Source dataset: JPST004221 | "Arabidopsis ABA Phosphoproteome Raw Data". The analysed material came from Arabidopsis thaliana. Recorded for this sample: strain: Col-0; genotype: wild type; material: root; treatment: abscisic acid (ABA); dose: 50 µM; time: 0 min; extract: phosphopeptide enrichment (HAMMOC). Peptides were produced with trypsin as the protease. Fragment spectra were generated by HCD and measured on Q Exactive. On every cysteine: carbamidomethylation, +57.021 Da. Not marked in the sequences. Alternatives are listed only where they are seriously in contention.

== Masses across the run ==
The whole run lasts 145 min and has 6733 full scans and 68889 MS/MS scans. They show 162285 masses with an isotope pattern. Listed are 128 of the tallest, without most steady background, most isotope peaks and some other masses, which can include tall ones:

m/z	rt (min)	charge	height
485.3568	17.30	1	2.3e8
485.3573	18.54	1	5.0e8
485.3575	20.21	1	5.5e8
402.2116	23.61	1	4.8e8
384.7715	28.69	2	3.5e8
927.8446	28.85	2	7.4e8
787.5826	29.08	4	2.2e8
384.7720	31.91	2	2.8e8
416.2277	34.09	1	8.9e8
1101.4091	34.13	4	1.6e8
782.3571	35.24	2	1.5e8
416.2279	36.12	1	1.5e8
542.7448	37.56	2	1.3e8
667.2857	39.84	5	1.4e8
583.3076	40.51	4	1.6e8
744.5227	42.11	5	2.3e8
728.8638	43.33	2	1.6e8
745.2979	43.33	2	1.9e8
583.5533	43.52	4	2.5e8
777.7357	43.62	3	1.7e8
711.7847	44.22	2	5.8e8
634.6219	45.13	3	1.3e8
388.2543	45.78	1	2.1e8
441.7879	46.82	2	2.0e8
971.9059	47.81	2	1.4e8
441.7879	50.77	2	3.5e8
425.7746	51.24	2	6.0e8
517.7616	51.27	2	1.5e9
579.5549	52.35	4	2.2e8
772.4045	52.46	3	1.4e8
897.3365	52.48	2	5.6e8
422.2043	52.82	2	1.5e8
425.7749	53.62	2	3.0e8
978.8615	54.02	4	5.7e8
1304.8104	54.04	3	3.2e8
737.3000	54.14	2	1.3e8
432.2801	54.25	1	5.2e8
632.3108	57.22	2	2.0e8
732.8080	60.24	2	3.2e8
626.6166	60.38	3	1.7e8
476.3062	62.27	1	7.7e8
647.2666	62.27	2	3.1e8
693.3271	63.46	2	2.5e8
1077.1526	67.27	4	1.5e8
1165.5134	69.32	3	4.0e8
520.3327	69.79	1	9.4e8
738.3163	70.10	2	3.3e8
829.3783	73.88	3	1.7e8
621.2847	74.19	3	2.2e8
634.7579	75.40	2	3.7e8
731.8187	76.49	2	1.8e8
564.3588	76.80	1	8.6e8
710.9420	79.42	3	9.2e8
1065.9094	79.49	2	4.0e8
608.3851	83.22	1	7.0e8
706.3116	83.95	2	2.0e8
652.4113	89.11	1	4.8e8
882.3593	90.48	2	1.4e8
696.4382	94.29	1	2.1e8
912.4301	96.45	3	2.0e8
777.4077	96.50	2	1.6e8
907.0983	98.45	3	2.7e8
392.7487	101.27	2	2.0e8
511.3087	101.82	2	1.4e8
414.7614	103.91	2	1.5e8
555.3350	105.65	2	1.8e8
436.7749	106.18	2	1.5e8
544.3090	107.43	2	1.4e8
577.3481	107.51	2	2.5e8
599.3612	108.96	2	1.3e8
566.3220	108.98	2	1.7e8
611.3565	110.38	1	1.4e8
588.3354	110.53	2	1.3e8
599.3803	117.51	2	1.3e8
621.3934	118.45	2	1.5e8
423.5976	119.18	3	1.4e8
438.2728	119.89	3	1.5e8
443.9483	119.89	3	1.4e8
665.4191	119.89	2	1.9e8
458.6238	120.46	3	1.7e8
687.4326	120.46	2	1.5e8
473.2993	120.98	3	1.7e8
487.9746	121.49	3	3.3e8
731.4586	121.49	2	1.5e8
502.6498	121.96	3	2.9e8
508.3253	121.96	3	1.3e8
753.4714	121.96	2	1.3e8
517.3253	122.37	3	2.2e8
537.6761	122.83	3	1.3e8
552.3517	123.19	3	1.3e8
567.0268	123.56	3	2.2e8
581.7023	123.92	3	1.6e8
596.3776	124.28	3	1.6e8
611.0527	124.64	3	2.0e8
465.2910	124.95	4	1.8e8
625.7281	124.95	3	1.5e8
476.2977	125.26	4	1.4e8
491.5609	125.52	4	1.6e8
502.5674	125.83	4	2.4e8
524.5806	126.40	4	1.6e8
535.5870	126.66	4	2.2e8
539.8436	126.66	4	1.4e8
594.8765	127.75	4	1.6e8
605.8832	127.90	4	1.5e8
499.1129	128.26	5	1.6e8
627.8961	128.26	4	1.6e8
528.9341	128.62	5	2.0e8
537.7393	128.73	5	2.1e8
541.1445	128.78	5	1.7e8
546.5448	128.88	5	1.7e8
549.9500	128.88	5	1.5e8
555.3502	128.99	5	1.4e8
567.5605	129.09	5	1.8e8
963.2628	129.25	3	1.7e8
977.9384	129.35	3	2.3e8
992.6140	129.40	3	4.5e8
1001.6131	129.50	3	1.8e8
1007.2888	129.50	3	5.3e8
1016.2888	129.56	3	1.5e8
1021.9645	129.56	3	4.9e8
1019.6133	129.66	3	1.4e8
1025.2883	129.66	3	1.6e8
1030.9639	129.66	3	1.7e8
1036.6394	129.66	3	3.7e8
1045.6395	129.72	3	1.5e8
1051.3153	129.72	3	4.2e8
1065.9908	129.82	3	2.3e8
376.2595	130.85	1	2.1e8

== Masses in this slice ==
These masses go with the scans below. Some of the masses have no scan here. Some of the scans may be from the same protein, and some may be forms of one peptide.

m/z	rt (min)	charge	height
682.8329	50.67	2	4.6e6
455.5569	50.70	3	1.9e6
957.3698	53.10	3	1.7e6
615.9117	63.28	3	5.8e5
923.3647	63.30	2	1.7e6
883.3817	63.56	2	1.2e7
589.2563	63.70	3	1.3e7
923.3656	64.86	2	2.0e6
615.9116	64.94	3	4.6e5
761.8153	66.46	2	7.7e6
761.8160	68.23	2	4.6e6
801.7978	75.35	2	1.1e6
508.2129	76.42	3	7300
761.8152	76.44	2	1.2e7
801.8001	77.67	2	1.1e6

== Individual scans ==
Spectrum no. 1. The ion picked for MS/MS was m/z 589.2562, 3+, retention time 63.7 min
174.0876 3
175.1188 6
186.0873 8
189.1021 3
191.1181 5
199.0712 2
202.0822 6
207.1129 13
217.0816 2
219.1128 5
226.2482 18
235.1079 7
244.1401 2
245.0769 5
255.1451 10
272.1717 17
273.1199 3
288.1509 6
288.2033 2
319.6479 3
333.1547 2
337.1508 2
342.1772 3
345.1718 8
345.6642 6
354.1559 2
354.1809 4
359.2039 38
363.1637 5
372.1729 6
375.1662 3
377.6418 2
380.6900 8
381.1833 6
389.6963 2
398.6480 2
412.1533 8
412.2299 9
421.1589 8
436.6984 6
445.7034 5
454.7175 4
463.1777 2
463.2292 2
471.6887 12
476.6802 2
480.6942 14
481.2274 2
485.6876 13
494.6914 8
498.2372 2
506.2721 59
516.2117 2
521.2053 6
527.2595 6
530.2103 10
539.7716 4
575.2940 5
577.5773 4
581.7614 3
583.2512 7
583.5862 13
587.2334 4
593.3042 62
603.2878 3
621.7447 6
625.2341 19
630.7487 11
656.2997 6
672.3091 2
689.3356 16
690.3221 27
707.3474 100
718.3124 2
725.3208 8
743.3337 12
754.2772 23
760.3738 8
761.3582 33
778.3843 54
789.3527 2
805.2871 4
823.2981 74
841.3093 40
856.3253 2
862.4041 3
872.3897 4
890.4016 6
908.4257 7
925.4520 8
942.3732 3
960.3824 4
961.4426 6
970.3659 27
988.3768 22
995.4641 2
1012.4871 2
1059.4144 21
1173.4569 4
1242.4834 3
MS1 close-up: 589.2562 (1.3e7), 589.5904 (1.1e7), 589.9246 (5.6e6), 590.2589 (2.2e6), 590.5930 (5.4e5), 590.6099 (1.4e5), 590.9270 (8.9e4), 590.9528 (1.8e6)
Annotation: internal-NS-CO = 174.09 | y1+ = 175.12 | internal-AN = 186.09 | internal-FA-CO = 191.12 | internal-ES-H2O = 199.07 | internal-NS = 202.08 | internal-SF-CO = 207.11 | internal-ES = 217.08 | internal-FA = 219.11 | internal-SF = 235.11 | b2+ = 244.14 | internal-DE = 245.08 | y2-NH3+ = 255.15 | y2+ = 272.17 | internal-ANS = 273.12 | y5-H2O++ = 288.15 | internal-FAN = 333.15 | y3-NH3+ = 342.18 | y6-H2O++ = 345.17 | y6-NH3++ = 345.66 | y6++ = 354.18 | y3+ = 359.20 | b7-H3PO4++ = 372.17 | b6++ = 377.64 | y7-H2O++ = 380.69 | y7-NH3++ = 381.18 | y7++ = 389.70 | b7-H2O++ = 412.15 | b4-H3PO4+ = 412.23 | b7++ = 421.16 | b8-H3PO4++ = 445.70 | y8-NH3++ = 454.72 | y8++ = 463.23 | b9-H3PO4++ = 481.23 | b8-H2O++ = 485.69 | b8++ = 494.69 | y9-NH3++ = 498.24 | y4+ = 506.27 | b9-H2O++ = 521.21 | b5-H3PO4+ = 527.26 | b9++ = 530.21 | y5-H2O+ = 575.29 | b11-H3PO4++ = 581.76 | parent-H2O+++ = 583.25 | parent-NH3+++ = 583.59 | b10++ = 587.23 | y5+ = 593.30 | b11-H2O++ = 621.74 | b5+ = 625.23 | b11++ = 630.75 | b6-H3PO4+ = 656.30 | y6-H2O+ = 689.34 | y6-NH3+ = 690.32 | y6+ = 707.35 | b7-H3PO4+ = 743.33 | b6+ = 754.28 | y7-H2O+ = 760.37 | y7-NH3+ = 761.36 | y7+ = 778.38 | b7-H2O+ = 823.30 | b7+ = 841.31 | b8-H3PO4+ = 890.40 | y8-NH3+ = 908.43 | y8+ = 925.45 | a8+ = 960.38 | b9-H3PO4+ = 961.44 | b8-H2O+ = 970.37 | b8+ = 988.38 | y9-NH3+ = 995.46 | y9+ = 1012.49 | b9+ = 1059.41 | b10+ = 1173.46 | b11-H2O+ = 1242.48
Peptide matches:
  SRS[Phospho]VDESFANSFSPR (confidence 0.95)
Protein: MLO-like protein 6 (MLO6, Q94KB7)

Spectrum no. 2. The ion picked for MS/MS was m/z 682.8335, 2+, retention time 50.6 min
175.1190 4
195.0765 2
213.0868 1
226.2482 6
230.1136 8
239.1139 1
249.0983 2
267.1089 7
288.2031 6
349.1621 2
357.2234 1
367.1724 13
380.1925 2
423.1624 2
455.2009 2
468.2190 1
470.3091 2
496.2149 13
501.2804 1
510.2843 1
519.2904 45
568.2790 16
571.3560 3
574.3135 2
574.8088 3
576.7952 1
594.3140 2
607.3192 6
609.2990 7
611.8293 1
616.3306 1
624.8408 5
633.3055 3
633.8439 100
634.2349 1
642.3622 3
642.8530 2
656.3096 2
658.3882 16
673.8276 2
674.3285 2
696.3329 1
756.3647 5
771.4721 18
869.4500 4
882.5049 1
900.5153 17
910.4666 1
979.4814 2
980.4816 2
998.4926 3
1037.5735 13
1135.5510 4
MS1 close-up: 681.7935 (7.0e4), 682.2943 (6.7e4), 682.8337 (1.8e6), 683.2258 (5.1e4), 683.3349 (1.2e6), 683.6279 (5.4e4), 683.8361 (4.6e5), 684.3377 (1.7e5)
Annotation: y1+ = 175.12 | b2-NH3+ = 213.09 | b2+ = 230.11 | internal-HE-CO = 239.11 | internal-HE-H2O = 249.10 | internal-HE = 267.11 | y2+ = 288.20 | b3-H2O+ = 349.16 | y3-H3PO4+ = 357.22 | b3+ = 367.17 | internal-HEI = 380.19 | y3+ = 455.20 | a4+ = 468.22 | y4-H3PO4+ = 470.31 | b4+ = 496.21 | y9-H3PO4++ = 519.29 | y5-H3PO4+ = 571.36 | b5+ = 609.30 | parent-H3PO4++ = 633.84 | y6-H3PO4+ = 658.39 | parent-H2O++ = 673.83 | parent-H2O++ isotope = 674.33 | b6+ = 696.33 | y6+ = 756.36 | y7-H3PO4+ = 771.47 | y7+ = 869.45 | y8-H3PO4+ = 900.52 | b8+ = 910.47 | b9-H3PO4+ = 979.48 | y8-H2O+ = 980.48 | y8+ = 998.49 | y9-H3PO4+ = 1037.57 | y9+ = 1135.55
Peptide matches:
  TQHEISTIS[Phospho]LR (confidence 0.98)
Protein: MLO-like protein 6 (MLO6, Q94KB7)

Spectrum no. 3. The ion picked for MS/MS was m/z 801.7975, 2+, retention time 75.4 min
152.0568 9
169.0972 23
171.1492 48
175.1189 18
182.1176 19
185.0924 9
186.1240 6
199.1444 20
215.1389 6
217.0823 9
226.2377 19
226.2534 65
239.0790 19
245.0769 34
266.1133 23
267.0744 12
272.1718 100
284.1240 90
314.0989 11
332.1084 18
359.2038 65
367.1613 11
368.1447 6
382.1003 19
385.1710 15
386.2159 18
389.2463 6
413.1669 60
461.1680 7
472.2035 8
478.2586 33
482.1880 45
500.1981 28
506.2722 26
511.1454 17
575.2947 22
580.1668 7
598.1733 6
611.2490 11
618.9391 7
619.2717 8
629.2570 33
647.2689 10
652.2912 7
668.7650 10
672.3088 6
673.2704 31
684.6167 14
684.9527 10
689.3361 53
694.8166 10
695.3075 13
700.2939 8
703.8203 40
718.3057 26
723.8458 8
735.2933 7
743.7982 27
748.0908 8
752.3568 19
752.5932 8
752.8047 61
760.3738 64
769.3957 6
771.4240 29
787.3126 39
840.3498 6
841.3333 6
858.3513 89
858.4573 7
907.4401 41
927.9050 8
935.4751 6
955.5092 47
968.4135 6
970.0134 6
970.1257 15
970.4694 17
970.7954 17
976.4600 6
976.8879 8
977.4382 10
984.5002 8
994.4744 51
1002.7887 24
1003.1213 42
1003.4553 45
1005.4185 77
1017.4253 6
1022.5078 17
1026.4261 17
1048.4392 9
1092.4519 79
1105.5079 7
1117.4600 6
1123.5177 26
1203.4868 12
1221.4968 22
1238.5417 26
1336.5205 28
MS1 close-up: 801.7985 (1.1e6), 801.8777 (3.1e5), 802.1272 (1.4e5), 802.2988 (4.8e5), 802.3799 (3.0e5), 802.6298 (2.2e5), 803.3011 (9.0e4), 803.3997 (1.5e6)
Relative to scan 1, this peptide measures about 163.17 Da lighter. The peaks in common include that scan's y1+, y2+, y3+ and y4+.
Annotation: b2-H3PO4+ = 169.10 | y1+ = 175.12 | internal-SP = 185.09 | internal-ES = 217.08 | a2+ = 239.08 | internal-DE = 245.08 | b2+ = 267.07 | y2+ = 272.17 | b3-H3PO4+ = 284.12 | internal-DES-H2O = 314.10 | internal-DES = 332.11 | y3+ = 359.20 | b3+ = 382.10 | b4-H3PO4+ = 413.17 | b5-H3PO4+ = 500.20 | y4+ = 506.27 | b4+ = 511.15 | y5-H3PO4+ = 575.29 | b5-H2O+ = 580.17 | b5+ = 598.17 | y10++ = 611.25 | b6-H3PO4+ = 647.27 | y11++ = 668.77 | y5+ = 673.27 | y6-H3PO4+ = 689.34 | parent-H3PO4++ = 752.80 | y7-H3PO4+ = 760.37 | y6+ = 787.31 | y7+ = 858.35 | y8-H3PO4+ = 907.44 | y9-H3PO4+ = 994.47 | y8+ = 1005.42 | y9+ = 1092.45 | y10-H3PO4+ = 1123.52 | y10-H2O+ = 1203.49 | y10+ = 1221.50 | y11-H3PO4+ = 1238.54 | y11+ = 1336.52
Peptide matches:
  S[Phospho]VDESFANS[Phospho]FSPR (confidence 0.90)
  S[Phospho]VDESFANSFS[Phospho]PR (confidence 0.05)
The peaks do not settle the modification site.
Protein: MLO-like protein 6 (MLO6, Q94KB7)

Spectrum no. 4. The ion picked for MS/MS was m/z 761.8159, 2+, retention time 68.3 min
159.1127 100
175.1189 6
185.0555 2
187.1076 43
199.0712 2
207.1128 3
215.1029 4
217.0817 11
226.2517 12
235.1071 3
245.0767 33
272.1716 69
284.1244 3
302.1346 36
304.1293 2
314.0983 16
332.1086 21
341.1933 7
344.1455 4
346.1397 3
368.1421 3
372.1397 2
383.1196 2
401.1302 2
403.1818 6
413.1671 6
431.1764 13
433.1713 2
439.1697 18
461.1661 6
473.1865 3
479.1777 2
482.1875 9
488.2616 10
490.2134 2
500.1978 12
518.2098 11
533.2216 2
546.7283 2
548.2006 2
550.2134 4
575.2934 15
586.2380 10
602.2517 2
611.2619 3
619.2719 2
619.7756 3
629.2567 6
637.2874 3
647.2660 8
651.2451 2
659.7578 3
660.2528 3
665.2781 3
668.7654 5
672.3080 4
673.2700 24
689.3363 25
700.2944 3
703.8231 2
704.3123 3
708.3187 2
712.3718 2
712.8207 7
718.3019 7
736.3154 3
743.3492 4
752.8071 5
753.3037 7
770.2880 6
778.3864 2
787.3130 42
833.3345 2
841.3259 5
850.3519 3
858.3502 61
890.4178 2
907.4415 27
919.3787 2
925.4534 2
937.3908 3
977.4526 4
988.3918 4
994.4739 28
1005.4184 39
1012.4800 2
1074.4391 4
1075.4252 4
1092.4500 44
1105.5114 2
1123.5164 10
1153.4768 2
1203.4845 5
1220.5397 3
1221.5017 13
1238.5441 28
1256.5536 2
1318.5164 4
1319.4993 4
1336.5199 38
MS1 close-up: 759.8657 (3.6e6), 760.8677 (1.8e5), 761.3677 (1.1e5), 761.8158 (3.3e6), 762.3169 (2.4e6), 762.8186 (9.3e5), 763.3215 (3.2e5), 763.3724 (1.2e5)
Compared with scan 3, this peptide measures about 79.96 Da lighter. The peaks in common include scan 3's y5+, y6+, y7+, y8+, y9+, y10+, y11+ and y11++. Moved by the same mass: that scan's b2+ to 187.11, b3+ to 302.13, b4+ to 431.18, b5+ to 518.21.
Annotation: a2+ = 159.11 | y1+ = 175.12 | b2+ = 187.11 | internal-ES-H2O = 199.07 | internal-SF-CO = 207.11 | internal-VD = 215.10 | internal-ES = 217.08 | internal-SF = 235.11 | internal-DE = 245.08 | y2+ = 272.17 | b3-H2O+ = 284.12 | b3+ = 302.13 | internal-DES-H2O = 314.10 | internal-DES = 332.11 | y3-H3PO4+ = 341.19 | internal-VDE = 344.15 | a4+ = 403.18 | b4-H2O+ = 413.17 | b4+ = 431.18 | y3+ = 439.17 | internal-DESF = 479.18 | y4-H3PO4+ = 488.26 | a5+ = 490.21 | b5-H2O+ = 500.20 | b5+ = 518.21 | y9++ = 546.73 | y5-H3PO4+ = 575.29 | y4+ = 586.24 | y11-H3PO4++ = 619.78 | b6-H2O+ = 647.27 | y11-H2O++ = 659.76 | y11-NH3++ = 660.25 | b6+ = 665.28 | y11++ = 668.77 | y5+ = 673.27 | y6-H3PO4+ = 689.34 | a7+ = 708.32 | parent-H3PO4++ = 712.82 | y12++ = 718.30 | b7+ = 736.32 | parent-H2O++ = 752.81 | parent-NH3++ = 753.30 | y6-NH3+ = 770.29 | y6+ = 787.31 | b8-NH3+ = 833.33 | y7-NH3+ = 841.33 | b8+ = 850.35 | y7+ = 858.35 | y8-H3PO4+ = 907.44 | b9-H2O+ = 919.38 | b9+ = 937.39 | y8-NH3+ = 988.39 | y9-H3PO4+ = 994.47 | y8+ = 1005.42 | y9-H2O+ = 1074.44 | y9-NH3+ = 1075.43 | y9+ = 1092.45 | y10-H3PO4+ = 1123.52 | b11-H3PO4+ = 1153.48 | y10-H2O+ = 1203.48 | y10+ = 1221.50 | y11-H3PO4+ = 1238.54 | y11-H2O+ = 1318.52 | y11-NH3+ = 1319.50 | y11+ = 1336.52
Peptide matches:
  SVDESFANSFS[Phospho]PR (confidence 0.99)
Protein: MLO-like protein 6 (MLO6, Q94KB7)

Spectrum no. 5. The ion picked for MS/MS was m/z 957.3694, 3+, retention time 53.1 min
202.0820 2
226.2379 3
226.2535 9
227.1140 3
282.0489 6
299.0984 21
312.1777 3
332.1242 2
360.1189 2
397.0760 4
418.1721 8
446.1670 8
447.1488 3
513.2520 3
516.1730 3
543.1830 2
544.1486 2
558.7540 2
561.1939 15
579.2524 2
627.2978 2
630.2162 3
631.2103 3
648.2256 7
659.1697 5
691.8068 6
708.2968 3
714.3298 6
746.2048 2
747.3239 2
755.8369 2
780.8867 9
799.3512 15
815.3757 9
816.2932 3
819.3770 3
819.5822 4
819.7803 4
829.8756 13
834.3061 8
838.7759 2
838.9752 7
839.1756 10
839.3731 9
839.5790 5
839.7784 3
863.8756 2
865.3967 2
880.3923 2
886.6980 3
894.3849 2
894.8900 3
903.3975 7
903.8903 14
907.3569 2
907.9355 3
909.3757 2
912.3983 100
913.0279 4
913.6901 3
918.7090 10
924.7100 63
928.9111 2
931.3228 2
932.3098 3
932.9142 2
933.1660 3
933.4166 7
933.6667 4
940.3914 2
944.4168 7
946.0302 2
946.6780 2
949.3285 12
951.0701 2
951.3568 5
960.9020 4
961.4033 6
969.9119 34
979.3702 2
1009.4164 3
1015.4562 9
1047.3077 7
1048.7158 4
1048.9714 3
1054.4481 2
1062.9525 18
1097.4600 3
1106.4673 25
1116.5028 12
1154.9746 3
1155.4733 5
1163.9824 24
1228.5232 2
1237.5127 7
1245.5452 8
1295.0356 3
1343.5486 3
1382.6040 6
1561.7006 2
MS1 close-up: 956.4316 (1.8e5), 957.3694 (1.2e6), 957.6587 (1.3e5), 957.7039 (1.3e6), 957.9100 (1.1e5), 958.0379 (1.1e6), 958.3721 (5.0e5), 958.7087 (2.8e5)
Annotation: internal-SN = 202.08 | b2+ = 282.05 | b3-H3PO4+ = 299.10 | y2+ = 312.18 | b3+ = 397.08 | b4-H3PO4+ = 446.17 | y4+ = 513.25 | b4+ = 544.15 | y10++ = 558.75 | b5-H3PO4+ = 561.19 | internal-PESQH = 579.25 | y5+ = 627.30 | b6-H3PO4+ = 648.23 | b5+ = 659.17 | y12++ = 691.81 | internal-PESQHE = 708.30 | y6+ = 714.33 | b6+ = 746.20 | y13-NH3++ = 747.32 | y13++ = 755.84 | y14++ = 799.35 | y7+ = 815.38 | b7-H3PO4+ = 834.31 | y15++ = 863.88 | y16-H2O++ = 903.40 | y16-NH3++ = 903.89 | y16++ = 912.40 | parent-H3PO4+++ = 924.71 | y8+ = 944.42 | b8-H3PO4+ = 949.33 | parent-H2O+++ = 951.36 | y17-H2O++ = 960.90 | y17-NH3++ = 961.40 | y17++ = 969.91 | b17-H3PO4++ = 979.37 | y9+ = 1015.46 | b8+ = 1047.31 | y18-NH3++ = 1054.45 | y18++ = 1062.95 | y19-H2O++ = 1097.46 | y19++ = 1106.47 | y10+ = 1116.50 | y20-H2O++ = 1154.97 | y20-NH3++ = 1155.47 | y20++ = 1163.98 | y11-NH3+ = 1228.52 | y21++ = 1237.51 | y11+ = 1245.55 | y22++ = 1295.04 | y12+ = 1382.60
Peptide matches:
  NS[Phospho]DFDSWDPESQHETAETSNSNHR (confidence 0.99)
Protein: MLO-like protein 6 (MLO6, Q94KB7)

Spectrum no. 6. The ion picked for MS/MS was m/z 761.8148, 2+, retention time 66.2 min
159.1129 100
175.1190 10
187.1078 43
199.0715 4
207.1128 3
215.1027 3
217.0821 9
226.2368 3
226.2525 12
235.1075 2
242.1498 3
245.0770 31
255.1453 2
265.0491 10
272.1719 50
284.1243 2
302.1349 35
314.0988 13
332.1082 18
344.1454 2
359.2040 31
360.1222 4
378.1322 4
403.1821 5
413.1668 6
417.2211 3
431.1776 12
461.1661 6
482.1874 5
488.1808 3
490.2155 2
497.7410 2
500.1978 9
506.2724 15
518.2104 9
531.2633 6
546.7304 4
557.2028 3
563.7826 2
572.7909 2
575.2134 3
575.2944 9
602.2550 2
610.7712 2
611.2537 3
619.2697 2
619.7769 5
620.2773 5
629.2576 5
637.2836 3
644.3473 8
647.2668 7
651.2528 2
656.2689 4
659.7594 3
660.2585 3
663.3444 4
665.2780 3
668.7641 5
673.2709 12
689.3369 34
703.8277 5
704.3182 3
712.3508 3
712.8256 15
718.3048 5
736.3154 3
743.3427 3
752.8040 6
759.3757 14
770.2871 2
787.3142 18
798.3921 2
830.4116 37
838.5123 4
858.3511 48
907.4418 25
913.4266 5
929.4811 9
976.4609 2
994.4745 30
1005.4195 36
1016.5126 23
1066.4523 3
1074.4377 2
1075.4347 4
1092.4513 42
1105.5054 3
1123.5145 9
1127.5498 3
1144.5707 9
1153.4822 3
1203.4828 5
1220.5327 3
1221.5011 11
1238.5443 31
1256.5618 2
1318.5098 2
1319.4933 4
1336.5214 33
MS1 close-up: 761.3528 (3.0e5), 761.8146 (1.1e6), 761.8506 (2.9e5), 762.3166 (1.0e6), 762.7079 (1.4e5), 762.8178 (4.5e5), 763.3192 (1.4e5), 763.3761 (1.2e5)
Same precursor as scan 4, but 2 min earlier. A modification may sit on another residue here, which would move the fragments between the two sites. Shared peaks include that scan's y7+, y8+, y9+, y9++, y10+, y11+, y11++ and y12++.
Annotation: a2+ = 159.11 | y1+ = 175.12 | b2+ = 187.11 | internal-ES-H2O = 199.07 | internal-SF-CO = 207.11 | internal-VD = 215.10 | internal-ES = 217.08 | internal-SF = 235.11 | internal-DE = 245.08 | y2-NH3+ = 255.15 | y2+ = 272.17 | b3-H2O+ = 284.12 | b3+ = 302.13 | internal-DES-H2O = 314.10 | internal-DES = 332.11 | internal-VDE = 344.15 | y3+ = 359.20 | a4+ = 403.18 | b4-H2O+ = 413.17 | b4+ = 431.18 | a5+ = 490.22 | y9-H3PO4++ = 497.74 | b5-H2O+ = 500.20 | y4+ = 506.27 | b5+ = 518.21 | y9++ = 546.73 | y5-H3PO4+ = 575.29 | y10++ = 611.25 | y11-H3PO4++ = 619.78 | y11-H3PO4++ isotope = 620.28 | a6+ = 637.28 | b6-H2O+ = 647.27 | y11-H2O++ = 659.76 | y11-H2O++ isotope = 660.26 | b6+ = 665.28 | y11++ = 668.76 | y5+ = 673.27 | y6-H3PO4+ = 689.34 | parent-H3PO4++ = 712.83 | y12++ = 718.30 | b7+ = 736.32 | parent-H2O++ = 752.80 | y6-NH3+ = 770.29 | y6+ = 787.31 | y7+ = 858.35 | y8-H3PO4+ = 907.44 | y9-H3PO4+ = 994.47 | y8+ = 1005.42 | b10-H3PO4+ = 1066.45 | y9-H2O+ = 1074.44 | y9-NH3+ = 1075.43 | y9+ = 1092.45 | y10-H3PO4+ = 1123.51 | b11-H3PO4+ = 1153.48 | y10-H2O+ = 1203.48 | y10+ = 1221.50 | y11-H3PO4+ = 1238.54 | y11-H2O+ = 1318.51 | y11-NH3+ = 1319.49 | y11+ = 1336.52
Peptide matches:
  SVDESFANS[Phospho]FSPR (confidence 0.99)
Protein: MLO-like protein 6 (MLO6, Q94KB7)

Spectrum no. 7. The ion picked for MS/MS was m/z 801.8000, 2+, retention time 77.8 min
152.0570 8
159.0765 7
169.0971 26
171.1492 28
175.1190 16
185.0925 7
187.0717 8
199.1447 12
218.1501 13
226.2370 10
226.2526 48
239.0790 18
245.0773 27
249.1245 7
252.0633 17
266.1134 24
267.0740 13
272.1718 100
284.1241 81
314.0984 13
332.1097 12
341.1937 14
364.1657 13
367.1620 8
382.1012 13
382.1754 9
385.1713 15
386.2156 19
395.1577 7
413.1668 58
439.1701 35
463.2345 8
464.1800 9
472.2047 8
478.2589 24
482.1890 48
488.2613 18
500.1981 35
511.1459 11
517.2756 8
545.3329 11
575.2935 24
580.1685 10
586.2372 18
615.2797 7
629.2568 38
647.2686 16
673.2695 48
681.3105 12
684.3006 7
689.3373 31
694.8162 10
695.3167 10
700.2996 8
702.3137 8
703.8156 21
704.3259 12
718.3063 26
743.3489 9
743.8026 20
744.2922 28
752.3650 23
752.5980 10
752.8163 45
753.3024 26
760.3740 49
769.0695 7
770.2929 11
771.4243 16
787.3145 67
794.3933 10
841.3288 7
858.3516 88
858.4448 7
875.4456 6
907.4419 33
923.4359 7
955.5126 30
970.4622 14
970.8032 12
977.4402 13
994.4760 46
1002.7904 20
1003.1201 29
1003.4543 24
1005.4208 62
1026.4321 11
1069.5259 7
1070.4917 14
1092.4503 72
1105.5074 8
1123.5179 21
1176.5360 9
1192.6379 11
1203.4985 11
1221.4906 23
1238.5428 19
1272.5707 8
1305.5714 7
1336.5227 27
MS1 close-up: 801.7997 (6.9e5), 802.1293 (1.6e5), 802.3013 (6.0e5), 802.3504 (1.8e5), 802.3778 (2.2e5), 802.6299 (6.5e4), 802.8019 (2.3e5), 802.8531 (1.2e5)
Same precursor as scan 3, but 2 min later. A modification may sit on another residue here, which would move the fragments between the two sites. Shared peaks include that scan's y2+, y5+, y6+, y7+, y8+, y9+, y10+ and y11+.
Annotation: b2-H3PO4+ = 169.10 | y1+ = 175.12 | a2+ = 239.08 | internal-DE = 245.08 | b2+ = 267.07 | y2+ = 272.17 | b3-H3PO4+ = 284.12 | internal-DES-H2O = 314.10 | internal-DES = 332.11 | y3-H3PO4+ = 341.19 | b3+ = 382.10 | b4-H3PO4+ = 413.17 | y3+ = 439.17 | y4-H3PO4+ = 488.26 | b5-H3PO4+ = 500.20 | b4+ = 511.15 | y5-H3PO4+ = 575.29 | b5-H2O+ = 580.17 | y4+ = 586.24 | b6-H3PO4+ = 647.27 | y5+ = 673.27 | y6-H3PO4+ = 689.34 | parent-H3PO4++ = 752.82 | y7-H3PO4+ = 760.37 | y6-NH3+ = 770.29 | y6+ = 787.31 | y7-NH3+ = 841.33 | y7+ = 858.35 | y8-H3PO4+ = 907.44 | y9-H3PO4+ = 994.48 | y8+ = 1005.42 | y9+ = 1092.45 | y10-H3PO4+ = 1123.52 | y10+ = 1221.49 | y11-H3PO4+ = 1238.54 | y11+ = 1336.52
Peptide matches:
  S[Phospho]VDESFANSFS[Phospho]PR (confidence 0.99)
Protein: MLO-like protein 6 (MLO6, Q94KB7)

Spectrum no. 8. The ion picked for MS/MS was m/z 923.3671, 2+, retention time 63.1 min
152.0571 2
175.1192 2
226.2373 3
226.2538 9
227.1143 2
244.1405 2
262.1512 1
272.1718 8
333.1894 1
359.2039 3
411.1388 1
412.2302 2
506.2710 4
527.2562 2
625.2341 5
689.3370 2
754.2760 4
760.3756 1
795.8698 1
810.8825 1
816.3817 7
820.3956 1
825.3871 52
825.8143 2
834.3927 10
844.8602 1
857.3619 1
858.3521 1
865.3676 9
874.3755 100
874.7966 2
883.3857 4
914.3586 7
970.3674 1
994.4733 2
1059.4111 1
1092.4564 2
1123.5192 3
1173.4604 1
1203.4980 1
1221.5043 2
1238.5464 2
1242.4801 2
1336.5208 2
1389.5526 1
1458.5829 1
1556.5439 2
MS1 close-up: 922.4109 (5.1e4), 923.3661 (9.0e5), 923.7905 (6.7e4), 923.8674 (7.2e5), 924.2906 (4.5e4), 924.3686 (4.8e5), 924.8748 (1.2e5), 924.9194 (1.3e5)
Compared with scan 1, this peptide measures about 79.97 Da heavier. Recurring here: that scan's b5+, b6+, b9+, b10+, y1+, y2+, y3+ and y4+. Moved by the same mass: scan 1's y7+ to 858.35, y9+ to 1092.46.
Annotation: y1+ = 175.12 | b2-NH3+ = 227.11 | b2+ = 244.14 | y2+ = 272.17 | y3+ = 359.20 | b3+ = 411.14 | b4-H3PO4+ = 412.23 | y4+ = 506.27 | b5-H3PO4+ = 527.26 | b5+ = 625.23 | y6-H3PO4+ = 689.34 | b6+ = 754.28 | y7-H3PO4+ = 760.38 | y7+ = 858.35 | parent-H3PO4++ = 874.38 | parent-H2O++ = 914.36 | b8-H2O+ = 970.37 | y9-H3PO4+ = 994.47 | b9+ = 1059.41 | y9+ = 1092.46 | y10-H3PO4+ = 1123.52 | b10+ = 1173.46 | y10+ = 1221.50 | y11-H3PO4+ = 1238.55 | b11-H3PO4+ = 1242.48 | y11+ = 1336.52 | b12-H3PO4+ = 1389.55 | b13-H2O+ = 1556.54
Peptide matches:
  SRS[Phospho]VDESFANS[Phospho]FSPR (confidence 0.98)
Protein: MLO-like protein 6 (MLO6, Q94KB7)

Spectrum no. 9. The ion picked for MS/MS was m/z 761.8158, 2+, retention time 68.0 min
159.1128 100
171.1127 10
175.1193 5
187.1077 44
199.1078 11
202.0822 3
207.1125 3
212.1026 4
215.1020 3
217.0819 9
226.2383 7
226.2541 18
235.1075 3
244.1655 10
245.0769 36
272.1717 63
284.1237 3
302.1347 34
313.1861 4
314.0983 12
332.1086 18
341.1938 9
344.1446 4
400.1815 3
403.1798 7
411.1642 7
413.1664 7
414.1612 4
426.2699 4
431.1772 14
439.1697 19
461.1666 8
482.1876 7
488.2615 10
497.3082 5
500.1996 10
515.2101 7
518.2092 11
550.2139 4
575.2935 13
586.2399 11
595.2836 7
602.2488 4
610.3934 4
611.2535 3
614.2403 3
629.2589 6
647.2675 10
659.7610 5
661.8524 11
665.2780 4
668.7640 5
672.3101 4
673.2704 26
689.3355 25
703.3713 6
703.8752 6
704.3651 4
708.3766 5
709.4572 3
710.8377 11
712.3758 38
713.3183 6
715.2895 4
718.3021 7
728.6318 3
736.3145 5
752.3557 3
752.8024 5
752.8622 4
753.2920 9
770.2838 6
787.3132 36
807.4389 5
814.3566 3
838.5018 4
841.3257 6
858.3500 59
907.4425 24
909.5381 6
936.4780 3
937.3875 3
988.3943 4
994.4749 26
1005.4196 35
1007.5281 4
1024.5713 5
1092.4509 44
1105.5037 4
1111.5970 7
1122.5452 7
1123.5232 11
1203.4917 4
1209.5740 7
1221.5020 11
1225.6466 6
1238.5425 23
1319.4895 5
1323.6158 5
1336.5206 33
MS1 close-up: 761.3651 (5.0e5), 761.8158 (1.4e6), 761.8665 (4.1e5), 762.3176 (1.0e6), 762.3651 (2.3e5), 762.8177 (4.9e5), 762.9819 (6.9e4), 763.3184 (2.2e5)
The same precursor as scan 4 and at about the same time. Recurring here: that scan's y6+, y7+, y8+, y9+, y10+, y11+, y11++ and y12++.
Annotation: a2+ = 159.11 | y1+ = 175.12 | b2+ = 187.11 | internal-NS = 202.08 | internal-SF-CO = 207.11 | internal-VD = 215.10 | internal-ES = 217.08 | internal-SF = 235.11 | internal-DE = 245.08 | y2+ = 272.17 | b3-H2O+ = 284.12 | b3+ = 302.13 | internal-DES-H2O = 314.10 | internal-DES = 332.11 | y3-H3PO4+ = 341.19 | internal-VDE = 344.14 | a4+ = 403.18 | b4-H2O+ = 413.17 | b4+ = 431.18 | y3+ = 439.17 | y4-H3PO4+ = 488.26 | b5-H2O+ = 500.20 | b5+ = 518.21 | y5-H3PO4+ = 575.29 | y4+ = 586.24 | y10-H2O++ = 602.25 | y10++ = 611.25 | b6-H2O+ = 647.27 | y11-H2O++ = 659.76 | b6+ = 665.28 | y11++ = 668.76 | y5+ = 673.27 | y6-H3PO4+ = 689.34 | y12++ = 718.30 | b7+ = 736.31 | parent-H2O++ = 752.80 | y6-NH3+ = 770.28 | y6+ = 787.31 | y7-NH3+ = 841.33 | y7+ = 858.35 | y8-H3PO4+ = 907.44 | b9+ = 937.39 | y8-NH3+ = 988.39 | y9-H3PO4+ = 994.47 | y8+ = 1005.42 | y9+ = 1092.45 | y10-H3PO4+ = 1123.52 | y10-H2O+ = 1203.49 | y10+ = 1221.50 | y11-H3PO4+ = 1238.54 | y11-NH3+ = 1319.49 | y11+ = 1336.52
Peptide matches:
  SVDESFANSFS[Phospho]PR (confidence 0.99)
Protein: MLO-like protein 6 (MLO6, Q94KB7)

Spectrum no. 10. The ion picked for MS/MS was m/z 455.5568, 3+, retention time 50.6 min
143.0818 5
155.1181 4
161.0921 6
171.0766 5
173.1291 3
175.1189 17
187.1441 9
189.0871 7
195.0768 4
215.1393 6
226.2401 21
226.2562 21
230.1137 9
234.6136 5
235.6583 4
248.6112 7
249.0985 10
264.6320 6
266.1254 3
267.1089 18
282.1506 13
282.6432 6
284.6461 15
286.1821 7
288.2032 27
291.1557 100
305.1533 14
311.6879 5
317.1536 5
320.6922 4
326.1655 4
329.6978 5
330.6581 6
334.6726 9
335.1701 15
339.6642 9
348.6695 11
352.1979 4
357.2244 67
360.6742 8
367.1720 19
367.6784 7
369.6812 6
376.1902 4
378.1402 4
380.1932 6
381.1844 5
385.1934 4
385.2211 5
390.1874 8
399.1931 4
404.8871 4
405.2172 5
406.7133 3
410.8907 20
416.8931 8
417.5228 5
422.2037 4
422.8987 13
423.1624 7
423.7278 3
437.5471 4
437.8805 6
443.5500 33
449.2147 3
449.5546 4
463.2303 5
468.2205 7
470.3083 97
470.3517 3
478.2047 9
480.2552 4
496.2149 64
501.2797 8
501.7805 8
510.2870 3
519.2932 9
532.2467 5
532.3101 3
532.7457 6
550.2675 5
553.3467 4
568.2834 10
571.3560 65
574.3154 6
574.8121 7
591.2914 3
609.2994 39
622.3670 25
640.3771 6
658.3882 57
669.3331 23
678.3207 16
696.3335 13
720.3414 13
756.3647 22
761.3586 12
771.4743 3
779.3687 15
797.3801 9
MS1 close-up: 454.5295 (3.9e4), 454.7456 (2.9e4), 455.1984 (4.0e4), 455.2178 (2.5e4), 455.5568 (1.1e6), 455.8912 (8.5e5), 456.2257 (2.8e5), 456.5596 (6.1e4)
The same neutral mass as scan 2, in a different charge state and at about the same time. The peaks in common include that scan's b2+, b3+, b4+, b5+, b6+, y1+, y2+ and y6+.
Annotation: internal-ST-CO = 161.09 | internal-ST-H2O = 171.08 | y1+ = 175.12 | internal-TI-CO = 187.14 | internal-ST = 189.09 | internal-TI = 215.14 | b2+ = 230.11 | y4-H3PO4++ = 235.66 | b4++ = 248.61 | internal-HE-H2O = 249.10 | internal-QH = 266.13 | internal-HE = 267.11 | y4++ = 284.65 | y5-H3PO4++ = 286.18 | y2+ = 288.20 | b5++ = 305.15 | y5-H2O++ = 326.17 | y6-H3PO4++ = 329.70 | y5++ = 335.17 | b6-H2O++ = 339.66 | b6++ = 348.67 | y3-H3PO4+ = 357.22 | b3+ = 367.17 | y6-H2O++ = 369.68 | internal-HEI = 380.19 | b7-H2O++ = 390.19 | b7++ = 399.19 | parent-H3PO4+++ = 422.90 | parent-H2O+++ = 449.55 | a4+ = 468.22 | y4-H3PO4+ = 470.31 | b4-H2O+ = 478.20 | b4+ = 496.21 | y9-H3PO4++ = 519.29 | y4+ = 568.28 | y5-H3PO4+ = 571.36 | b5-H2O+ = 591.29 | b5+ = 609.30 | y6-H3PO4+ = 658.39 | y5+ = 669.33 | b6-H2O+ = 678.32 | b6+ = 696.33 | y6+ = 756.36 | y7-H3PO4+ = 771.47 | b7-H2O+ = 779.37 | b7+ = 797.38
Peptide matches:
  TQHEISTIS[Phospho]LR (confidence 0.99)
Protein: MLO-like protein 6 (MLO6, Q94KB7)

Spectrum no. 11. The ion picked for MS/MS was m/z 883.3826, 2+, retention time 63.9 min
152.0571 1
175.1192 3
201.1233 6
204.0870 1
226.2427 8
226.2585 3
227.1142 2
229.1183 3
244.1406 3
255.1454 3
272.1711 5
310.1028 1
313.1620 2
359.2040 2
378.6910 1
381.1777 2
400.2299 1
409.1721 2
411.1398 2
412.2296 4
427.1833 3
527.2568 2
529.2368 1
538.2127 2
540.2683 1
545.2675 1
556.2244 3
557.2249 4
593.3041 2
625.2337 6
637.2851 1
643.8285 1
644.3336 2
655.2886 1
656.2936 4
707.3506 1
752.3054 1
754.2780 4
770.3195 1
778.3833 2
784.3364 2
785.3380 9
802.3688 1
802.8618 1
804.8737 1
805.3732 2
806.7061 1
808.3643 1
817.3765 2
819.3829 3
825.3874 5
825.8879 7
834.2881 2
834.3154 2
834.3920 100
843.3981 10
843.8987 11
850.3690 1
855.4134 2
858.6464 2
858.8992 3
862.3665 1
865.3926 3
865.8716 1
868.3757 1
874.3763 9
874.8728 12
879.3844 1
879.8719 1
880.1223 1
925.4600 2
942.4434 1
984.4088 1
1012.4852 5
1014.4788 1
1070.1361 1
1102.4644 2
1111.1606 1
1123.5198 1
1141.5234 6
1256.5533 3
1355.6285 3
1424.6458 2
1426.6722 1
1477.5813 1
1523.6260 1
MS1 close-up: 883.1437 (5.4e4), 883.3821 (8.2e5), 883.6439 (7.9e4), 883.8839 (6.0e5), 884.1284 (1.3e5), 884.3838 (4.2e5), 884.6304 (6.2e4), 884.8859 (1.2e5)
Same neutral mass as scan 1, at another charge and at about the same time. Recurring here: scan 1's y1+, y2+, y3+, y5+, y6+, y7+, y8+ and y9+.
Annotation: y1+ = 175.12 | b2-NH3+ = 227.11 | b2+ = 244.14 | y2-NH3+ = 255.15 | y2+ = 272.17 | b3-H3PO4+ = 313.16 | y3+ = 359.20 | b3+ = 411.14 | b4-H3PO4+ = 412.23 | b5-H3PO4+ = 527.26 | y5+ = 593.30 | b5+ = 625.23 | b12-H3PO4++ = 655.29 | b6-H3PO4+ = 656.29 | y6+ = 707.35 | b6+ = 754.28 | y7+ = 778.38 | parent-H3PO4++ = 834.39 | parent-H2O++ = 874.38 | parent-NH3++ = 874.87 | y8+ = 925.46 | y9+ = 1012.49 | y10-H2O+ = 1123.52 | y10+ = 1141.52 | y11+ = 1256.55 | y12+ = 1355.63 | y13-H3PO4+ = 1424.65
Peptide matches:
  SRS[Phospho]VDESFANSFSPR (confidence 0.98)
Protein: MLO-like protein 6 (MLO6, Q94KB7)

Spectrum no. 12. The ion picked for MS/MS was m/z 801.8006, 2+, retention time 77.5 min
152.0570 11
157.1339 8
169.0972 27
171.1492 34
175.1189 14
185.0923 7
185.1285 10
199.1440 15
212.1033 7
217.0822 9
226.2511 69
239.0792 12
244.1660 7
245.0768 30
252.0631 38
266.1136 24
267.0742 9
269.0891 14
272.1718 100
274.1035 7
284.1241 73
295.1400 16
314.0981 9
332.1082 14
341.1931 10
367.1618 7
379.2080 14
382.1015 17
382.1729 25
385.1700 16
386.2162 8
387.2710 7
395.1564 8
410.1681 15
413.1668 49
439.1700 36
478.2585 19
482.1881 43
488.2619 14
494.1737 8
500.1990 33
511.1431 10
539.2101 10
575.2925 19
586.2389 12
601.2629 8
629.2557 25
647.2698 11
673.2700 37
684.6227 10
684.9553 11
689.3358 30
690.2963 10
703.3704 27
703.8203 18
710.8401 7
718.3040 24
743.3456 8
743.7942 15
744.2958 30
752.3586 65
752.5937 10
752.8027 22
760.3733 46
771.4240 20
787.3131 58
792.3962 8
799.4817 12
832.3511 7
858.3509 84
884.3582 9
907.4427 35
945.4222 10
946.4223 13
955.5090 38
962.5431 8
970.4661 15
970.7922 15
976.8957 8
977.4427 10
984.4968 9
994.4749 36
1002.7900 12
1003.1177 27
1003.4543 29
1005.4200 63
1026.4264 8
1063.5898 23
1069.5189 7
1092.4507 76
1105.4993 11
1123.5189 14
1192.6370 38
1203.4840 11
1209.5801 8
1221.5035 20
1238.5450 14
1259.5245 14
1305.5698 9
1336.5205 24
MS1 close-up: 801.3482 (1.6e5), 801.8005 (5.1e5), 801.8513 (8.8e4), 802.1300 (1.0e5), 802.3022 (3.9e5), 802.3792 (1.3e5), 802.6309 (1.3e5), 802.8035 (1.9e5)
The same precursor as scan 7 and at about the same time. Recurring here: scan 7's y4+, y5+, y6+, y7+, y8+, y9+, y10+ and y11+.
Annotation: b2-H3PO4+ = 169.10 | y1+ = 175.12 | internal-ES = 217.08 | a2+ = 239.08 | internal-DE = 245.08 | b2+ = 267.07 | y2+ = 272.17 | b3-H3PO4+ = 284.12 | internal-DES-H2O = 314.10 | internal-DES = 332.11 | y3-H3PO4+ = 341.19 | b3+ = 382.10 | b4-H3PO4+ = 413.17 | y3+ = 439.17 | y4-H3PO4+ = 488.26 | b5-H3PO4+ = 500.20 | b4+ = 511.14 | y5-H3PO4+ = 575.29 | y4+ = 586.24 | b6-H3PO4+ = 647.27 | y5+ = 673.27 | y6-H3PO4+ = 689.34 | y12++ = 718.30 | parent-H3PO4++ = 752.80 | y7-H3PO4+ = 760.37 | y6+ = 787.31 | b8-H3PO4+ = 832.35 | y7+ = 858.35 | y8-H3PO4+ = 907.44 | y9-H3PO4+ = 994.47 | y8+ = 1005.42 | y9+ = 1092.45 | y10-H3PO4+ = 1123.52 | y10-H2O+ = 1203.48 | y10+ = 1221.50 | y11-H3PO4+ = 1238.55 | y11+ = 1336.52
Peptide matches:
  S[Phospho]VDESFANSFS[Phospho]PR (confidence 0.99)
Protein: MLO-like protein 6 (MLO6, Q94KB7)

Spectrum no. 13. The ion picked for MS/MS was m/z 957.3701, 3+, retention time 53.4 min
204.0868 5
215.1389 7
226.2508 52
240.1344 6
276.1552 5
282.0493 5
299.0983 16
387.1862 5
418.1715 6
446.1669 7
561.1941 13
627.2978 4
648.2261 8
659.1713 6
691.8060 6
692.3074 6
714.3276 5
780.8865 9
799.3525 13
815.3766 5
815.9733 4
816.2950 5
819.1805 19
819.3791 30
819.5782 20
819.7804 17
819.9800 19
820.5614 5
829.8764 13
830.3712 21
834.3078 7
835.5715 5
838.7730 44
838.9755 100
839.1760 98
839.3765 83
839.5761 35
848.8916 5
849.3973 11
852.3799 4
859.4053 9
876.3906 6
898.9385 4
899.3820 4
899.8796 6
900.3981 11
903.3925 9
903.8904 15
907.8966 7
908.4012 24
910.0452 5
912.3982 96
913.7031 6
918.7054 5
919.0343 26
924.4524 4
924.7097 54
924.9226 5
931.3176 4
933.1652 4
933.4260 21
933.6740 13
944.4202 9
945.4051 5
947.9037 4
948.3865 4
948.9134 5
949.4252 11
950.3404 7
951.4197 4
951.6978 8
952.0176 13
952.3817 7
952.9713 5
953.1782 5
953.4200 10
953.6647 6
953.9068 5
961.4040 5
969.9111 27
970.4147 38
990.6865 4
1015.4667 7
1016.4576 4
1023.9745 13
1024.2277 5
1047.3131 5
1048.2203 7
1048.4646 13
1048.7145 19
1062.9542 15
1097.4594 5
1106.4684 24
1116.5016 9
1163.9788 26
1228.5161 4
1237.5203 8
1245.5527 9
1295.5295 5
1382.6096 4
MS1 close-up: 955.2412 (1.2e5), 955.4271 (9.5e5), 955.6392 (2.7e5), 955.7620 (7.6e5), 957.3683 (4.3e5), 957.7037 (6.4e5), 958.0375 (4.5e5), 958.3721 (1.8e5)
Same precursor as scan 5 and at about the same time. Recurring here: scan 5's y12++, y14++, y16++, y17++, y18++, y19++, y20++ and y21++.
Annotation: b2+ = 282.05 | b3-H3PO4+ = 299.10 | b4-H3PO4+ = 446.17 | b5-H3PO4+ = 561.19 | y5+ = 627.30 | b6-H3PO4+ = 648.23 | b5+ = 659.17 | y12++ = 691.81 | y12++ isotope = 692.31 | y6+ = 714.33 | y14++ = 799.35 | y7+ = 815.38 | b7-H3PO4+ = 834.31 | y16-H2O++ = 903.39 | y16-NH3++ = 903.89 | y16++ = 912.40 | parent-H3PO4+++ = 924.71 | y8+ = 944.42 | parent-NH3+++ = 951.70 | y17-NH3++ = 961.40 | y17++ = 969.91 | y17++ isotope = 970.41 | y9+ = 1015.47 | b8+ = 1047.31 | y18++ = 1062.95 | y19-H2O++ = 1097.46 | y19++ = 1106.47 | y10+ = 1116.50 | y20++ = 1163.98 | y11-NH3+ = 1228.52 | y21++ = 1237.52 | y11+ = 1245.55 | y12+ = 1382.61
Peptide matches:
  NS[Phospho]DFDSWDPESQHETAETSNSNHR (confidence 0.99)
Protein: MLO-like protein 6 (MLO6, Q94KB7)

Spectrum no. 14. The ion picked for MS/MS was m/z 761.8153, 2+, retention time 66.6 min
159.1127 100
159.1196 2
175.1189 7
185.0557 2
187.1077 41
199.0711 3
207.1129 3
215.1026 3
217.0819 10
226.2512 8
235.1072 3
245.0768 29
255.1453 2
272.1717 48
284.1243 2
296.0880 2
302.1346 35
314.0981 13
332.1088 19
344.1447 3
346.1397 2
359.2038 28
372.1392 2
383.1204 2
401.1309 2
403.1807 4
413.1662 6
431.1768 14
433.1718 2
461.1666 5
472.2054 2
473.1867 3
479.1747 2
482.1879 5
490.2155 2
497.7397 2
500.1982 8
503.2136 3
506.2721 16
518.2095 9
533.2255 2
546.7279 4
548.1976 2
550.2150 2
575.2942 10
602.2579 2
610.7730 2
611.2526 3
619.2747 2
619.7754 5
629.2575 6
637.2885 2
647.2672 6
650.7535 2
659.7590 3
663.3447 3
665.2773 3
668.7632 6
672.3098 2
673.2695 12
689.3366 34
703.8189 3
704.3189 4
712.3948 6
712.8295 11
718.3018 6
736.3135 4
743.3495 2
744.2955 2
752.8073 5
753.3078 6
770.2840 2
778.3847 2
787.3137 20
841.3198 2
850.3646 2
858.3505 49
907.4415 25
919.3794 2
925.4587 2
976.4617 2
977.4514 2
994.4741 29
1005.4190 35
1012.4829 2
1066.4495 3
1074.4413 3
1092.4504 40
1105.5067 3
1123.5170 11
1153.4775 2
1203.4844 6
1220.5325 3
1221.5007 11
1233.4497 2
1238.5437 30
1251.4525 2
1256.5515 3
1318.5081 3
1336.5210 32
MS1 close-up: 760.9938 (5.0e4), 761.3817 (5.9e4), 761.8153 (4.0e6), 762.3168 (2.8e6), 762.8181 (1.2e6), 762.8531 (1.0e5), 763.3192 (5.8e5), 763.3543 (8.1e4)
Same precursor as scan 6 and at about the same time. Recurring here: that scan's y8+, y9+, y9++, y10+, y10++, y11+, y11++ and y12++.
Annotation: a2+ = 159.11 | y1+ = 175.12 | b2+ = 187.11 | internal-ES-H2O = 199.07 | internal-SF-CO = 207.11 | internal-VD = 215.10 | internal-ES = 217.08 | internal-SF = 235.11 | internal-DE = 245.08 | y2-NH3+ = 255.15 | y2+ = 272.17 | b3-H2O+ = 284.12 | b3+ = 302.13 | internal-DES-H2O = 314.10 | internal-DES = 332.11 | internal-VDE = 344.14 | y3+ = 359.20 | a4+ = 403.18 | b4-H2O+ = 413.17 | b4+ = 431.18 | internal-DESF = 479.17 | a5+ = 490.22 | y9-H3PO4++ = 497.74 | b5-H2O+ = 500.20 | y8++ = 503.21 | y4+ = 506.27 | b5+ = 518.21 | y9++ = 546.73 | y5-H3PO4+ = 575.29 | y10++ = 611.25 | y11-H3PO4++ = 619.78 | b6-H2O+ = 647.27 | y11-H2O++ = 659.76 | b6+ = 665.28 | y11++ = 668.76 | y5+ = 673.27 | y6-H3PO4+ = 689.34 | parent-H3PO4++ = 712.83 | y12++ = 718.30 | b7+ = 736.31 | parent-H2O++ = 752.81 | parent-NH3++ = 753.31 | y6-NH3+ = 770.28 | y6+ = 787.31 | y7-NH3+ = 841.32 | b8+ = 850.36 | y7+ = 858.35 | y8-H3PO4+ = 907.44 | b9-H3PO4+ = 919.38 | y9-H3PO4+ = 994.47 | y8+ = 1005.42 | b10-H3PO4+ = 1066.45 | y9-H2O+ = 1074.44 | y9+ = 1092.45 | y10-H3PO4+ = 1123.52 | b11-H3PO4+ = 1153.48 | y10-H2O+ = 1203.48 | y10+ = 1221.50 | b11-H2O+ = 1233.45 | y11-H3PO4+ = 1238.54 | b11+ = 1251.45 | y11-H2O+ = 1318.51 | y11+ = 1336.52
Peptide matches:
  SVDESFANS[Phospho]FSPR (confidence 0.99)
Protein: MLO-like protein 6 (MLO6, Q94KB7)

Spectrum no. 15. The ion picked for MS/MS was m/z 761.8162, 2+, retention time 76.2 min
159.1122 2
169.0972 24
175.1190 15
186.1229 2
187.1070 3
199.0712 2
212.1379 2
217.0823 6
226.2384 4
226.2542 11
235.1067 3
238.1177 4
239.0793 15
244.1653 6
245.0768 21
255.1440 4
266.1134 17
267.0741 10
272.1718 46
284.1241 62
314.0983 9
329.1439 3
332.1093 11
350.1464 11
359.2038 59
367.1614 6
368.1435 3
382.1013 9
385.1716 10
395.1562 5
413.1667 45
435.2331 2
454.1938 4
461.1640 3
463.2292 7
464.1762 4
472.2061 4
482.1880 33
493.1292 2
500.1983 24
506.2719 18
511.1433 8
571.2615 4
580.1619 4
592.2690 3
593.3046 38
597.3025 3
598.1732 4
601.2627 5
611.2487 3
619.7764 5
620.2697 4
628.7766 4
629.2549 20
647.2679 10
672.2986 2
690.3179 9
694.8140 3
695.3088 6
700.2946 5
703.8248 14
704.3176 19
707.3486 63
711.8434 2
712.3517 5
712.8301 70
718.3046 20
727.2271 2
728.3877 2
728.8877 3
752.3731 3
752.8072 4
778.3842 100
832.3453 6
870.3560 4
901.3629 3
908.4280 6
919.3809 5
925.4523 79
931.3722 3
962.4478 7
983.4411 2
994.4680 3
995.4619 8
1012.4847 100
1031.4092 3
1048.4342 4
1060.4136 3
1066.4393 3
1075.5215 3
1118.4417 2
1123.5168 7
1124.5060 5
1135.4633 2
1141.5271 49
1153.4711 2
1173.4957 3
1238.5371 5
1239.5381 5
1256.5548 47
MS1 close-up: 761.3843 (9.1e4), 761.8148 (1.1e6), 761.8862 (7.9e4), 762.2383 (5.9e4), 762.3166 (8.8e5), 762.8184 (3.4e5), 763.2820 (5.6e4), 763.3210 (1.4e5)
The same precursor as scan 14, but 10 min later. A modification may sit on another residue here, which would move the fragments between the two sites. Recurring here: that scan's y1+, y2+, y3+ and y4+.
Annotation: b2-H3PO4+ = 169.10 | y1+ = 175.12 | internal-ES-H2O = 199.07 | internal-ES = 217.08 | internal-SF = 235.11 | a2+ = 239.08 | internal-DE = 245.08 | y2-NH3+ = 255.14 | b2+ = 267.07 | y2+ = 272.17 | b3-H3PO4+ = 284.12 | internal-DES-H2O = 314.10 | internal-DES = 332.11 | y3+ = 359.20 | b3+ = 382.10 | b4-H3PO4+ = 413.17 | y8++ = 463.23 | b4-H2O+ = 493.13 | b5-H3PO4+ = 500.20 | y4+ = 506.27 | b4+ = 511.14 | y10++ = 571.26 | b5-H2O+ = 580.16 | y5+ = 593.30 | b5+ = 598.17 | y11-H2O++ = 619.78 | y11-NH3++ = 620.27 | y11++ = 628.78 | b6-H3PO4+ = 647.27 | y6-NH3+ = 690.32 | y6+ = 707.35 | parent-H3PO4++ = 712.83 | b7-H3PO4+ = 718.30 | b6-H2O+ = 727.23 | parent-H2O++ = 752.81 | y7+ = 778.38 | b8-H3PO4+ = 832.35 | y8-NH3+ = 908.43 | b9-H3PO4+ = 919.38 | y8+ = 925.45 | y9-H2O+ = 994.47 | y9-NH3+ = 995.46 | y9+ = 1012.48 | b10-H3PO4+ = 1066.44 | y10-H2O+ = 1123.52 | y10-NH3+ = 1124.51 | y10+ = 1141.53 | b11-H3PO4+ = 1153.47 | y11-H2O+ = 1238.54 | y11-NH3+ = 1239.54 | y11+ = 1256.55
Peptide matches:
  S[Phospho]VDESFANSFSPR (confidence 0.99)
Protein: MLO-like protein 6 (MLO6, Q94KB7)

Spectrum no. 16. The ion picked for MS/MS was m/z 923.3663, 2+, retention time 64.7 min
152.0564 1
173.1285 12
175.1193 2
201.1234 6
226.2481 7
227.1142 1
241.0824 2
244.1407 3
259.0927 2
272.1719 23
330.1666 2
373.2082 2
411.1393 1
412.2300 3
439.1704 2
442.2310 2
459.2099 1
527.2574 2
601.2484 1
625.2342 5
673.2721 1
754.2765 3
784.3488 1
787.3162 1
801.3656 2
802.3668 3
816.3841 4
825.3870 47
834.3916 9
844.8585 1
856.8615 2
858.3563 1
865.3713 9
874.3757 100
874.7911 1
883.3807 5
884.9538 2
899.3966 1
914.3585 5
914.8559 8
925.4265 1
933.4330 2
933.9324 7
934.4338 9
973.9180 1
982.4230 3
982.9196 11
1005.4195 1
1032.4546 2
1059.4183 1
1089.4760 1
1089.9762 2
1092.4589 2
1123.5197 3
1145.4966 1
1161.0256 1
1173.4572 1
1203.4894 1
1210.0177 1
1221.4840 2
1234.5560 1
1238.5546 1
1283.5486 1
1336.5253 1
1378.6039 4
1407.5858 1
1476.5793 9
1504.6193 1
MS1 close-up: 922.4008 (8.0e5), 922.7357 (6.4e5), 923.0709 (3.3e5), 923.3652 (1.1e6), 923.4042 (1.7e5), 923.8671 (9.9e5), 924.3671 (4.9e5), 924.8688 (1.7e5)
The same precursor as scan 8, but 2 min later. A modification may sit on another residue here, which would move the fragments between the two sites. Shared peaks include scan 8's b9+, b10+, y1+, y2+, y7+, y9+, y10+ and y11+.
Annotation: y1+ = 175.12 | b2-NH3+ = 227.11 | b2+ = 244.14 | y2+ = 272.17 | b3+ = 411.14 | b4-H3PO4+ = 412.23 | y3+ = 439.17 | b5-H3PO4+ = 527.26 | b5+ = 625.23 | y5+ = 673.27 | b6+ = 754.28 | y6+ = 787.32 | y7+ = 858.36 | parent-H3PO4++ = 874.38 | parent-H2O++ = 914.36 | parent-NH3++ = 914.86 | y8+ = 1005.42 | b9+ = 1059.42 | y9+ = 1092.46 | y10-H3PO4+ = 1123.52 | b10+ = 1173.46 | y10-H2O+ = 1203.49 | y10+ = 1221.48 | y11-H3PO4+ = 1238.55 | y11+ = 1336.53 | b13-H3PO4+ = 1476.58 | y13-H3PO4+ = 1504.62
Peptide matches:
  SRS[Phospho]VDESFANSFS[Phospho]PR (confidence 0.98)
Protein: MLO-like protein 6 (MLO6, Q94KB7)

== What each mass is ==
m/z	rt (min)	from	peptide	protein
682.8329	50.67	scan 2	TQHEISTIS[Phospho]LR	MLO6
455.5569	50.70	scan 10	TQHEISTIS[Phospho]LR	MLO6
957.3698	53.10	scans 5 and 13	NS[Phospho]DFDSWDPESQHETAETSNSNHR	MLO6
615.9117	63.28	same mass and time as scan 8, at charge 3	SRS[Phospho]VDESFANS[Phospho]FSPR	MLO6
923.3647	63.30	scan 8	SRS[Phospho]VDESFANS[Phospho]FSPR	MLO6
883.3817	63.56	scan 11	SRS[Phospho]VDESFANSFSPR	MLO6
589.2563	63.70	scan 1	SRS[Phospho]VDESFANSFSPR	MLO6
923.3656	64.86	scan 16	SRS[Phospho]VDESFANSFS[Phospho]PR	MLO6
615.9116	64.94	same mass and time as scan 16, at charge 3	SRS[Phospho]VDESFANSFS[Phospho]PR	MLO6
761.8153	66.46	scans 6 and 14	SVDESFANS[Phospho]FSPR	MLO6
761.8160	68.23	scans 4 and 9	SVDESFANSFS[Phospho]PR	MLO6
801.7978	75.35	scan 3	S[Phospho]VDESFANS[Phospho]FSPR (site uncertain)	MLO6
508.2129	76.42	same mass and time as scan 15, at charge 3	S[Phospho]VDESFANSFSPR	MLO6
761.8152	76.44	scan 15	S[Phospho]VDESFANSFSPR	MLO6
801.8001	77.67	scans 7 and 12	S[Phospho]VDESFANSFS[Phospho]PR	MLO6

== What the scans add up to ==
- Scans 1, 2, 3, 4, 5, 6, 7, 8, 9, 10, 11, 12, 13, 14, 15 and 16: 4 peptides of MLO-like protein 6 (MLO6, Q94KB7). These scans cover residues 501-539 and 567-577 of its 583 residues.